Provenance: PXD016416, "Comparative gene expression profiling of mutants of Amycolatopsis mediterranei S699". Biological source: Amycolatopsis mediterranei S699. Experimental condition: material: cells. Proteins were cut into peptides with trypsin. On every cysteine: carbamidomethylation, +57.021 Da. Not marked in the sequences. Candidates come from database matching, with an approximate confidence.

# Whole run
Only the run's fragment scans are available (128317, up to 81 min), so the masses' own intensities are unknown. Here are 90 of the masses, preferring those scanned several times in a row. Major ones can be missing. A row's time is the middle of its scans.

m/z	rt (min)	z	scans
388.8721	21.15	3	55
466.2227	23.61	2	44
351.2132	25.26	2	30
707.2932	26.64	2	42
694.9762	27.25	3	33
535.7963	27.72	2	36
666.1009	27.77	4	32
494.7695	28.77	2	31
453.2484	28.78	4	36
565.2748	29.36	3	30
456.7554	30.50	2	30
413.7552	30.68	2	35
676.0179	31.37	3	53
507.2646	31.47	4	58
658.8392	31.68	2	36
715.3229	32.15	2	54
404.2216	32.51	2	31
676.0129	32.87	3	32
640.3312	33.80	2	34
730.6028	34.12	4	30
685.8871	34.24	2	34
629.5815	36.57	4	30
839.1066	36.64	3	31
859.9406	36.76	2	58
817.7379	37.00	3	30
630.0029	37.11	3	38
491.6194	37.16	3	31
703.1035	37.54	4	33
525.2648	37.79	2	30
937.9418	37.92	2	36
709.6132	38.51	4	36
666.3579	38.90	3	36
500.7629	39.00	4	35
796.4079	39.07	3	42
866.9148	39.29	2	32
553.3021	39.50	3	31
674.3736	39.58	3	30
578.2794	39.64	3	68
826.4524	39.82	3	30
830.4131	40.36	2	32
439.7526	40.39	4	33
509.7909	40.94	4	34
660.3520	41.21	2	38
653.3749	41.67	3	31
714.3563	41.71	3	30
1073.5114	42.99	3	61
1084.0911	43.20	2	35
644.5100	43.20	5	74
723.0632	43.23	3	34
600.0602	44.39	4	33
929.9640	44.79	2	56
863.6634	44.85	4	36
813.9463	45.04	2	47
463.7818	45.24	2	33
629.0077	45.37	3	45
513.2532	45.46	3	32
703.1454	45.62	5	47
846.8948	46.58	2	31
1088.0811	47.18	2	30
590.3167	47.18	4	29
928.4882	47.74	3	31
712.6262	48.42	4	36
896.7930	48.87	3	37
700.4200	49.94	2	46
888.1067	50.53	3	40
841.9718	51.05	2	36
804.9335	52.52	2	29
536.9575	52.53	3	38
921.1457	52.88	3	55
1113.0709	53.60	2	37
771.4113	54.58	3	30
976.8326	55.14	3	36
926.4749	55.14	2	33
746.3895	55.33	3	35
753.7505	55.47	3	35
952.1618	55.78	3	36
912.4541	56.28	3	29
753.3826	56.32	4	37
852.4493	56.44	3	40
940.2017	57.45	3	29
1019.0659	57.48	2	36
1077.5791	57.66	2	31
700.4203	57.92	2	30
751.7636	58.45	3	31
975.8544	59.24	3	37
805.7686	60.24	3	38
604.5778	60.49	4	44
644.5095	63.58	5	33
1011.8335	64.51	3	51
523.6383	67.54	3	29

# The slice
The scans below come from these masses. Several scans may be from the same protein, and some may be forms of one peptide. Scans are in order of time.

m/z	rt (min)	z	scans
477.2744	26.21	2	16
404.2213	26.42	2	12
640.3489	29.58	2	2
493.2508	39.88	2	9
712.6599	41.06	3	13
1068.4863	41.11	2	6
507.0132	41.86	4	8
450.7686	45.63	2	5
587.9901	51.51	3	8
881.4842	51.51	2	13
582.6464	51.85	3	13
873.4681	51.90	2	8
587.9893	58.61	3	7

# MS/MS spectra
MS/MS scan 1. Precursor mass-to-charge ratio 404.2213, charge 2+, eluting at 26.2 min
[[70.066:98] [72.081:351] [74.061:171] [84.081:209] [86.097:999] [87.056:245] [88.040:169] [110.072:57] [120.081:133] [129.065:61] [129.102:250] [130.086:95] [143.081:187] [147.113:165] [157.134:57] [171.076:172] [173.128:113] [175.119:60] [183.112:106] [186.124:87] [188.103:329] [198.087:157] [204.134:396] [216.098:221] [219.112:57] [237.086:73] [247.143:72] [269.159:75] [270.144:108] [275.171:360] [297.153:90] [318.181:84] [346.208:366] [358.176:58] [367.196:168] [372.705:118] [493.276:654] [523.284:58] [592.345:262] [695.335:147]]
ID: NTVFAAGK, 99%
Protein: Glutamine synthetase (RAM_06235, A0A9R0NSC7)
Ions assigned: y1 (147.113); y2 (204.134); y3 (275.171); y4 (346.208); y5 (493.276); y5++ (247.143); y6 (592.345); b2 (216.098); y1-H2O (129.102); y1-NH3 (130.086); y2-H2O (186.124); b2-H2O (198.087); b3-H2O (297.153); a1 (87.056); a2 (188.103); internal AG (129.065); internal AA (143.081); internal FA (219.112); internal VFA (318.181); immonium V (72.081); immonium T (74.061); immonium K-NH3 (84.081); immonium F (120.081)

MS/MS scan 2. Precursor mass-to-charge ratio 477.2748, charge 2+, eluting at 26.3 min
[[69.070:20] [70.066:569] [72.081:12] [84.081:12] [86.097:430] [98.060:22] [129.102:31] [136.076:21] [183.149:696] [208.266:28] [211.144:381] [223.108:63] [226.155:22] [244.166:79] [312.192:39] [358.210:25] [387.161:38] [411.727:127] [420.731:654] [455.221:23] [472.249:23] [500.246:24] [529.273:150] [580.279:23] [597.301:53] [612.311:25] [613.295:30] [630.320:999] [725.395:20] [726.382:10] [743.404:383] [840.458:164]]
ID: IPITGNNPK, 99%
Protein: Glutamine synthetase (RAM_06235, A0A9R0NSC7)
Ions assigned: y2 (244.166); y3 (358.210); y4 (472.249); y5 (529.273); y6 (630.320); y7 (743.404); y8 (840.458); y8++ (420.731); b2 (211.144); y1-H2O (129.102); y2-H2O (226.155); y4-NH3 (455.221); y6-H2O (612.311); y6-NH3 (613.295); y7-H2O (725.395); y7-NH3 (726.382); y8-H2O++ (411.727); a2 (183.149); internal PIT (312.192); internal TGNN (387.161); internal PITGNN (597.301); immonium P (70.066); immonium K-NH3 (84.081); immonium L/I (86.097)

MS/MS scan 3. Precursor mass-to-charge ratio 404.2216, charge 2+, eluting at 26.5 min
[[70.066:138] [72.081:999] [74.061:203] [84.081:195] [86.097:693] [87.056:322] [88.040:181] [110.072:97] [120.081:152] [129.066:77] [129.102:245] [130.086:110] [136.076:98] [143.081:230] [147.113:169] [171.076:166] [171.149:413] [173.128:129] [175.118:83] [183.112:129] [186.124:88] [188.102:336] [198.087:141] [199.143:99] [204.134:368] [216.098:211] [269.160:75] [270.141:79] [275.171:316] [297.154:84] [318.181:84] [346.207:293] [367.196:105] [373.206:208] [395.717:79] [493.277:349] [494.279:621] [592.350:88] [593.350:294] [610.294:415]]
The same precursor as scan 1 and at about the same time. Shared peaks include scan 1's b2, y1, y2, y3, y4, y5 and y6.
ID: NTVFAAGK, 99%
Protein: Glutamine synthetase (RAM_06235, A0A9R0NSC7)
Ions assigned: y1 (147.113); y2 (204.134); y3 (275.171); y4 (346.207); y5 (493.277); y6 (592.350); b2 (216.098); y1-H2O (129.102); y1-NH3 (130.086); y2-H2O (186.124); b2-H2O (198.087); b3-H2O (297.154); a1 (87.056); a2 (188.102); internal AG (129.066); internal AA (143.081); internal VFA (318.181); immonium V (72.081); immonium T (74.061); immonium K-NH3 (84.081); immonium F (120.081)

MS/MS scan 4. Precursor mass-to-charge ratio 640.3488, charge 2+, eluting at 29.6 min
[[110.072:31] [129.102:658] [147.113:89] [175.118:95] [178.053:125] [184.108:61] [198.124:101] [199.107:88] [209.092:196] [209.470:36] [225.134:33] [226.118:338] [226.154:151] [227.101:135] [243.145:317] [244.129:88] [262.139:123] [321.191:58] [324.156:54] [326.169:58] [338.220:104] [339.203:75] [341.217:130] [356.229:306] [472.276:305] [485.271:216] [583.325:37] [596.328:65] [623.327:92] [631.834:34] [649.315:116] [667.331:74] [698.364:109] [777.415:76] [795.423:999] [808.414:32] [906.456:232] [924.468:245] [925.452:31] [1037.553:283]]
ID: NKIEPPEPIDK, 99%
Protein: Glutamine synthetase (RAM_06235, A0A9R0NSC7)
Ions assigned: y1 (147.113); y2 (262.139); y4 (472.276); y6 (698.364); y7 (795.423); y8 (924.468); y9 (1037.553); y10++ (583.325); b2 (243.145); b3 (356.229); b4 (485.271); b7 (808.414); y1-H2O (129.102); y2-H2O (244.129); y7-H2O (777.415); y8-H2O (906.456); b2-H2O (225.134); b2-NH3 (226.118); b3-H2O (338.220); b3-NH3 (339.203); precursor-NH3++ (631.834); internal EP-CO (199.107); internal EP-H2O (209.092); internal EP (227.101); internal EPP (324.156); internal PID (326.169); internal PPEPID (649.315)

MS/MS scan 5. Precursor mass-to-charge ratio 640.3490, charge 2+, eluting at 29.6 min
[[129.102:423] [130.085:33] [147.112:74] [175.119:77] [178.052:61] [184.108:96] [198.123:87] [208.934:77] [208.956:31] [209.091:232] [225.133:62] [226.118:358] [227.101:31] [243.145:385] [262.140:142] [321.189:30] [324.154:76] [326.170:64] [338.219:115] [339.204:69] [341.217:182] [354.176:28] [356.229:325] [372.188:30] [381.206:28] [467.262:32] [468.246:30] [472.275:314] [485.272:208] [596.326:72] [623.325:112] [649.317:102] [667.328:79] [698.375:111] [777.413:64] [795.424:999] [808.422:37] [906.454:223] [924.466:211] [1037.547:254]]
The same precursor as scan 4 and at about the same time. The peaks in common include scan 4's b7, y1, y2, y4, y6, y7, y8 and y9.
ID: NKIEPPEPIDK, 99%
Protein: Glutamine synthetase (RAM_06235, A0A9R0NSC7)
Ions assigned: y1 (147.112); y2 (262.140); y4 (472.275); y6 (698.375); y7 (795.424); y8 (924.466); y9 (1037.547); b2 (243.145); b3 (356.229); b4 (485.272); b7 (808.422); y1-H2O (129.102); y1-NH3 (130.085); y7-H2O (777.413); y8-H2O (906.454); b2-H2O (225.133); b2-NH3 (226.118); b3-H2O (338.219); b3-NH3 (339.204); b4-H2O (467.262); b4-NH3 (468.246); internal EP-H2O (209.091); internal EP (227.101); internal EPP (324.154); internal PID (326.170); internal PPEPID (649.317)

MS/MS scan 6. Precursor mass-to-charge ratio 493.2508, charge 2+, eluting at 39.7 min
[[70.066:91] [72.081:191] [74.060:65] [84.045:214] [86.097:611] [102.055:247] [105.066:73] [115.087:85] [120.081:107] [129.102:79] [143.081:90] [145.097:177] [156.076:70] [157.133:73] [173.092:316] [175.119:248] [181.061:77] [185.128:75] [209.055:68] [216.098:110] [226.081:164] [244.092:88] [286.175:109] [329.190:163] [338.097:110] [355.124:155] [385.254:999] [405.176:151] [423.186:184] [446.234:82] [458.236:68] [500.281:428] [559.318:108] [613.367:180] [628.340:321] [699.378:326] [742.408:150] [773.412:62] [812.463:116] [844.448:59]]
ID: ENEIDPLR, 99%
Protein: Glutamine synthetase (RAM_06235, A0A9R0NSC7)
Ions assigned: y1 (175.119); y3 (385.254); y4 (500.281); y5 (613.367); y6 (742.408); b2 (244.092); b2-H2O (226.081); b3-H2O (355.124); a1 (102.055); a2 (216.098); immonium P (70.066); immonium E-H2O (84.045); immonium L/I (86.097)
Likely co-fragmented peptide: TALAGIEPGR [z=2] - b2 (173.092); b3 (286.175); y3 (329.190); y4 (458.236); y6 (628.340); y7 (699.378); y8 (812.463)

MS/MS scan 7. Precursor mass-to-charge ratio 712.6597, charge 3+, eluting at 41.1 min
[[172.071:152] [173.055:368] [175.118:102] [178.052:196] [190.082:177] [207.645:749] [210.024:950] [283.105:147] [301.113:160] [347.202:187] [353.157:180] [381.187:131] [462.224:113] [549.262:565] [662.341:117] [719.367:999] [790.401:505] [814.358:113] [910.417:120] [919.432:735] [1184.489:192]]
ID: DGQPLFHDESGYAGLSDTAR, 99%
Protein: Glutamine synthetase (RAM_06235, A0A9R0NSC7)
Ions assigned: y1 (175.118); y3 (347.202); y4 (462.224); y5 (549.262); y6 (662.341); y7 (719.367); y8 (790.401); b2 (173.055); b3 (301.113); b3-H2O (283.105)

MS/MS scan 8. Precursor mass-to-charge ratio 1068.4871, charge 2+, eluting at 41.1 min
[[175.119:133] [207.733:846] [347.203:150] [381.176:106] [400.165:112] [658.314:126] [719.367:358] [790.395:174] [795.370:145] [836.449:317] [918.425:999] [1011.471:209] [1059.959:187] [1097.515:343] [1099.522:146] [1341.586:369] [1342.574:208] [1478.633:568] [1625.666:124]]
The same neutral mass as scan 7, at another charge and at about the same time. Recurring here: that scan's y1, y3, y7 and y8.
ID: DGQPLFHDESGYAGLSDTAR, 90%
Protein: Glutamine synthetase (RAM_06235, A0A9R0NSC7)
Ions assigned: y1 (175.119); y3 (347.203); y7 (719.367); y8 (790.395); y11 (1097.515); y13 (1341.586); y14 (1478.633); y17++ (918.425); b6 (658.314); b7 (795.370); precursor-NH3++ (1059.959)

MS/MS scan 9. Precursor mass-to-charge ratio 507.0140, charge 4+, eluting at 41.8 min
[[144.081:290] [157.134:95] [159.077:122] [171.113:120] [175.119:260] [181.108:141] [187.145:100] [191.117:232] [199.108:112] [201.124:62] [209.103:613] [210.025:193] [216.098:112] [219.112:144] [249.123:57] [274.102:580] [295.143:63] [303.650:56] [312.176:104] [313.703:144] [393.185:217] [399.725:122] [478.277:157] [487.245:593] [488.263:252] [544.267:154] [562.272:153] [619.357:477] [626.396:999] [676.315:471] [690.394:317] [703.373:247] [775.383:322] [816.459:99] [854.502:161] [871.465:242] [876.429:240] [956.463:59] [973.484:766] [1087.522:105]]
ID: HAPSLLAFTNPTVNSYHR, 99%
Protein: Glutamine synthetase (RAM_06235, A0A9R0NSC7)
Ions assigned: y1 (175.119); y2 (312.176); y4 (562.272); y5 (676.315); y6 (775.383); y7 (876.429); y8 (973.484); y8++ (487.245); y9 (1087.522); y9++ (544.267); b2 (209.103); b4 (393.185); b6 (619.357); b7 (690.394); y8-NH3 (956.463); b5-H2O (488.263); a2 (181.108); internal PT-CO (171.113); internal AF-CO (191.117); internal PT (199.108); internal SL (201.124); internal TN (216.098); internal AF (219.112); internal FT (249.123)

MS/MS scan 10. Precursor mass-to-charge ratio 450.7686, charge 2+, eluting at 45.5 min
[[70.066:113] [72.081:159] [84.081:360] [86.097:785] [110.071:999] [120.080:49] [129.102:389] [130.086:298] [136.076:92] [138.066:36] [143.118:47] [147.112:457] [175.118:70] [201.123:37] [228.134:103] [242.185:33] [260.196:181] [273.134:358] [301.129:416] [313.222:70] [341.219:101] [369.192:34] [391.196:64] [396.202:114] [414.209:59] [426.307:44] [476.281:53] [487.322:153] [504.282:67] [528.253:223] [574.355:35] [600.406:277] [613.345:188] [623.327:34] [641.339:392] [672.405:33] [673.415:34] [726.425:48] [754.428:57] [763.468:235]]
ID: HYIGGLLK, 99%
Protein: Glutamine synthetase (RAM_06235, A0A9R0NSC7)
Ions assigned: y1 (147.112); y2 (260.196); y5 (487.322); y6 (600.406); y7 (763.468); b2 (301.129); b3 (414.209); b5 (528.253); b6 (641.339); b7 (754.428); y1-H2O (129.102); y1-NH3 (130.086); y2-H2O (242.185); b3-H2O (396.202); b6-H2O (623.327); a2 (273.134); a6 (613.345); a7 (726.425); internal IGG (228.134); internal IGGL (341.219); internal YIGG (391.196); immonium K-NH3 (84.081); immonium L/I (86.097); immonium H (110.071); immonium Y (136.076)

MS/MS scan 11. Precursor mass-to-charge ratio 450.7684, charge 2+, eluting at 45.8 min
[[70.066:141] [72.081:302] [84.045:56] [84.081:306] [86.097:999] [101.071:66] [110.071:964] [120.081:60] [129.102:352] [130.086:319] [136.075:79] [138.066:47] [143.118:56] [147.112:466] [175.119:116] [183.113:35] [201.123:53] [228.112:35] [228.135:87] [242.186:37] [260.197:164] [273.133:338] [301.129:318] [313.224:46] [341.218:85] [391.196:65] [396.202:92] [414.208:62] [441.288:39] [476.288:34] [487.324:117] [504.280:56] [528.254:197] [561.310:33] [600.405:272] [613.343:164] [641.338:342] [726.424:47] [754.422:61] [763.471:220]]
Same precursor as scan 10 and at about the same time. The peaks in common include scan 10's b5, b6, b7, y1, y2, y5, y6 and y7.
ID: HYIGGLLK, 99%
Protein: Glutamine synthetase (RAM_06235, A0A9R0NSC7)
Ions assigned: y1 (147.112); y2 (260.197); y5 (487.324); y6 (600.405); y7 (763.471); b2 (301.129); b3 (414.208); b5 (528.254); b6 (641.338); b7 (754.422); y1-H2O (129.102); y1-NH3 (130.086); y2-H2O (242.186); b3-H2O (396.202); a2 (273.133); a6 (613.343); a7 (726.424); internal IGG (228.135); internal IGGL (341.218); internal YIGG (391.196); immonium K-NH3 (84.081); immonium L/I (86.097); immonium H (110.071); immonium Y (136.075)

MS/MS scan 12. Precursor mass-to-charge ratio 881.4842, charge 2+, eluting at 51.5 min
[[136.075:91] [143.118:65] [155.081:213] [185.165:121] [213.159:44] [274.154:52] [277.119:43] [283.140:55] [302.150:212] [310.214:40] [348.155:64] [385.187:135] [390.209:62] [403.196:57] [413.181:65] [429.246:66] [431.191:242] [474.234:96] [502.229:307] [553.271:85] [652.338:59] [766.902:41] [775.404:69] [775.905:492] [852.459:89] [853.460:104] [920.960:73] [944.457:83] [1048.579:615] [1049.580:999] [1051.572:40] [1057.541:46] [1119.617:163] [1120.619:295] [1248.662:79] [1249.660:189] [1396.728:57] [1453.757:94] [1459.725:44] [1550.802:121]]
ID: LVPGFEAPVSLVYSQR, 99%
Protein: Glutamine synthetase (RAM_06235, A0A9R0NSC7)
Ions assigned: y3 (390.209); y4 (553.271); y5 (652.338); y7 (852.459); y9 (1048.579); y10 (1119.617); y11 (1248.662); y14++ (775.404); b2 (213.159); b3 (310.214); y14-NH3++ (766.902); a2 (185.165); internal PGF (302.150); internal FEA (348.155); internal PGFE (431.191); internal PGFEA (502.229); immonium Y (136.075)

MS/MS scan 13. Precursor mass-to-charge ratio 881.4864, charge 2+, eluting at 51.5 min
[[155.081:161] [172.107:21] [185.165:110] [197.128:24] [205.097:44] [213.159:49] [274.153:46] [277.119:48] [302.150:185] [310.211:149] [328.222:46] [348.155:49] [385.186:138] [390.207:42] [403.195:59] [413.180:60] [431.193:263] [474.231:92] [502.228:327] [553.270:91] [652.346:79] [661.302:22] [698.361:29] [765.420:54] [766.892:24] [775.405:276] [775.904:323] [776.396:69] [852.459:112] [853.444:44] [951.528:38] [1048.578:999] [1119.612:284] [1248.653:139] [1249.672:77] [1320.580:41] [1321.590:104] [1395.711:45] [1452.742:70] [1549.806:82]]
Same precursor as scan 12 and at about the same time. Recurring here: scan 12's y3, y4, y5, y7, y9, y10, y11 and y14++.
ID: LVPGFEAPVSLVYSQR, 90%
Protein: Glutamine synthetase (RAM_06235, A0A9R0NSC7)
Ions assigned: y3 (390.207); y4 (553.270); y5 (652.346); y6 (765.420); y7 (852.459); y8 (951.528); y9 (1048.578); y10 (1119.612); y11 (1248.653); y12 (1395.711); y12++ (698.361); y13 (1452.742); y14 (1549.806); y14++ (775.405); b2 (213.159); b3 (310.211); y14-NH3++ (766.892); a2 (185.165); internal PG (155.081); internal VP (197.128); internal GF (205.097); internal FE (277.119); internal PGF (302.150); internal FEA (348.155); internal PGFE (431.193); internal PGFEA (502.228); y14++ iso1 (775.904)

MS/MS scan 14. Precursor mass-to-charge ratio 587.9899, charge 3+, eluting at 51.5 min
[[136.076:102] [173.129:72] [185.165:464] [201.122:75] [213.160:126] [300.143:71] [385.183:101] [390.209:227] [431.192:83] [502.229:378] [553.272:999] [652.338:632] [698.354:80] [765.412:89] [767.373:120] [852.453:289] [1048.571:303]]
The same neutral mass as scan 12, at another charge and at about the same time. The peaks in common include that scan's b2, y3, y4, y5, y7 and y9.
ID: LVPGFEAPVSLVYSQR, 99%
Protein: Glutamine synthetase (RAM_06235, A0A9R0NSC7)
Ions assigned: y3 (390.209); y4 (553.272); y5 (652.338); y6 (765.412); y7 (852.453); y9 (1048.571); y12++ (698.354); b2 (213.160); a2 (185.165); internal SL-CO (173.129); internal SL (201.122); internal PGFE (431.192); internal PGFEA (502.229); immonium Y (136.076)

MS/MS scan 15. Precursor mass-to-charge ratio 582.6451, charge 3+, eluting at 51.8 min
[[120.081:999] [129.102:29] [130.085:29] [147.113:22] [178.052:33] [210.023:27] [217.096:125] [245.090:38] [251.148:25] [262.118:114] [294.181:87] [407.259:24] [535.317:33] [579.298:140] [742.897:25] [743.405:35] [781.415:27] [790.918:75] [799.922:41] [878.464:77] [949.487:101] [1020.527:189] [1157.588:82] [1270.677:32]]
ID: FNTLLHAADDLQLFK, 99%
Protein: Glutamine synthetase (RAM_06235, A0A9R0NSC7)
Ions assigned: y1 (147.113); y2 (294.181); y3 (407.259); y4 (535.317); y7 (878.464); y8 (949.487); y9 (1020.527); y10 (1157.588); y10++ (579.298); y11 (1270.677); y13++ (742.897); y14++ (799.922); b2 (262.118); y1-H2O (129.102); y1-NH3 (130.085); y14-H2O++ (790.918); b2-NH3 (245.090); internal LH (251.148); immonium F (120.081); y13++ iso1 (743.405)

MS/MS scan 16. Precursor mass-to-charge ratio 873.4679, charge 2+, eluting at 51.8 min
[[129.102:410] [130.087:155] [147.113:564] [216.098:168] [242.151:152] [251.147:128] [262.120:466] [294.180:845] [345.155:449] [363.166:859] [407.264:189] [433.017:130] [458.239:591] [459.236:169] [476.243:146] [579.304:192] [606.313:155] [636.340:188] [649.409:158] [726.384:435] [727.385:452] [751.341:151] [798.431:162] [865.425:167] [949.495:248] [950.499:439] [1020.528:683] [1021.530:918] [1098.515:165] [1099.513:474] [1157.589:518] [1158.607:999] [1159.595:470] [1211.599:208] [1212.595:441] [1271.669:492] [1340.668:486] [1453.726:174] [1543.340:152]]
The same neutral mass as scan 15, in a different charge state and at about the same time. Shared peaks include that scan's b2, y1, y2, y3, y8, y9, y10 and y10++.
ID: FNTLLHAADDLQLFK, 99%
Protein: Glutamine synthetase (RAM_06235, A0A9R0NSC7)
Ions assigned: y1 (147.113); y2 (294.180); y3 (407.264); y8 (949.495); y9 (1020.528); y10 (1157.589); y10++ (579.304); b2 (262.120); b3 (363.166); b4 (476.243); b6 (726.384); b10 (1098.515); b11 (1211.599); b11++ (606.313); y1-H2O (129.102); y1-NH3 (130.087); b3-H2O (345.155); b4-H2O (458.239); internal NT (216.098); internal LQ (242.151); internal LH (251.147)

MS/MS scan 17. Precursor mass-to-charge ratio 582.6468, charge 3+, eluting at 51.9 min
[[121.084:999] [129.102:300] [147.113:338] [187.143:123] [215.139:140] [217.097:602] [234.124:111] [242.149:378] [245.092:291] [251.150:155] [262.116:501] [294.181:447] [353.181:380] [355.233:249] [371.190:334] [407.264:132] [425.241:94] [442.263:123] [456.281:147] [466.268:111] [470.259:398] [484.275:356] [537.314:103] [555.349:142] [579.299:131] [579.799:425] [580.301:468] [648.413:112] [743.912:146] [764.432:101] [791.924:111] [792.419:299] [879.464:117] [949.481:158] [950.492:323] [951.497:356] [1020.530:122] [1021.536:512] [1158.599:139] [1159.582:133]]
The same neutral mass as scan 16, at another charge and at about the same time. Shared peaks include that scan's b2, y1, y2, y3, y8, y9 and y10++.
ID: FNTLLHAADDLQLFK, 99%
Protein: Glutamine synthetase (RAM_06235, A0A9R0NSC7)
Ions assigned: y1 (147.113); y2 (294.181); y3 (407.264); y5 (648.413); y8 (949.481); y9 (1020.530); y10++ (579.299); b2 (262.116); y1-H2O (129.102); b2-NH3 (245.092); a2 (234.124); internal LQL (355.233); internal NTLL (442.263); internal DLQL (470.259)

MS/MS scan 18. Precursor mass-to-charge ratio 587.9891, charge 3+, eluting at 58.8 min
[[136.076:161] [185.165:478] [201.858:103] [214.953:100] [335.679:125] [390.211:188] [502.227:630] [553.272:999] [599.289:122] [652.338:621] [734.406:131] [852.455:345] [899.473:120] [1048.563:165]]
The same precursor as scan 14, but 7 min later. Recurring here: that scan's y3, y4, y5, y7 and y9.
ID: LVPGFEAPVSLVYSQR, 90%
Protein: Glutamine synthetase (RAM_06235, A0A9R0NSC7)
Ions assigned: y3 (390.211); y4 (553.272); y5 (652.338); y7 (852.455); y9 (1048.563); a2 (185.165); internal PGFEA (502.227); immonium Y (136.076)

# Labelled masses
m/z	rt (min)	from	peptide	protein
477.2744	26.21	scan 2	IPITGNNPK	Glutamine synthetase (A0A9R0NSC7)
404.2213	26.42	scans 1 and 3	NTVFAAGK	Glutamine synthetase (A0A9R0NSC7)
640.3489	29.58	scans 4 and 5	NKIEPPEPIDK	Glutamine synthetase (A0A9R0NSC7)
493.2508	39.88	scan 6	ENEIDPLR	Glutamine synthetase (A0A9R0NSC7)
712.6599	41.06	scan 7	DGQPLFHDESGYAGLSDTAR	Glutamine synthetase (A0A9R0NSC7)
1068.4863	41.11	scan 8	DGQPLFHDESGYAGLSDTAR	Glutamine synthetase (A0A9R0NSC7)
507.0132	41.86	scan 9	HAPSLLAFTNPTVNSYHR	Glutamine synthetase (A0A9R0NSC7)
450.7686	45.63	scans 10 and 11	HYIGGLLK	Glutamine synthetase (A0A9R0NSC7)
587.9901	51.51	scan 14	LVPGFEAPVSLVYSQR	Glutamine synthetase (A0A9R0NSC7)
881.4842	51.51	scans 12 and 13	LVPGFEAPVSLVYSQR	Glutamine synthetase (A0A9R0NSC7)
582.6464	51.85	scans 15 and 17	FNTLLHAADDLQLFK	Glutamine synthetase (A0A9R0NSC7)
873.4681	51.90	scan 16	FNTLLHAADDLQLFK	Glutamine synthetase (A0A9R0NSC7)
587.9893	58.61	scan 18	LVPGFEAPVSLVYSQR	Glutamine synthetase (A0A9R0NSC7)

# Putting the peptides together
- Scans 1, 2, 3, 4, 5, 6, 7, 8, 9, 10, 11, 12, 13, 14, 15, 16, 17 and 18: 9 peptides of Glutamine synthetase (RAM_06235, A0A9R0NSC7). These scans cover residues 228-242, 247-254, 280-341, 349-357, 389-399 and 453-460 of its 474 residues.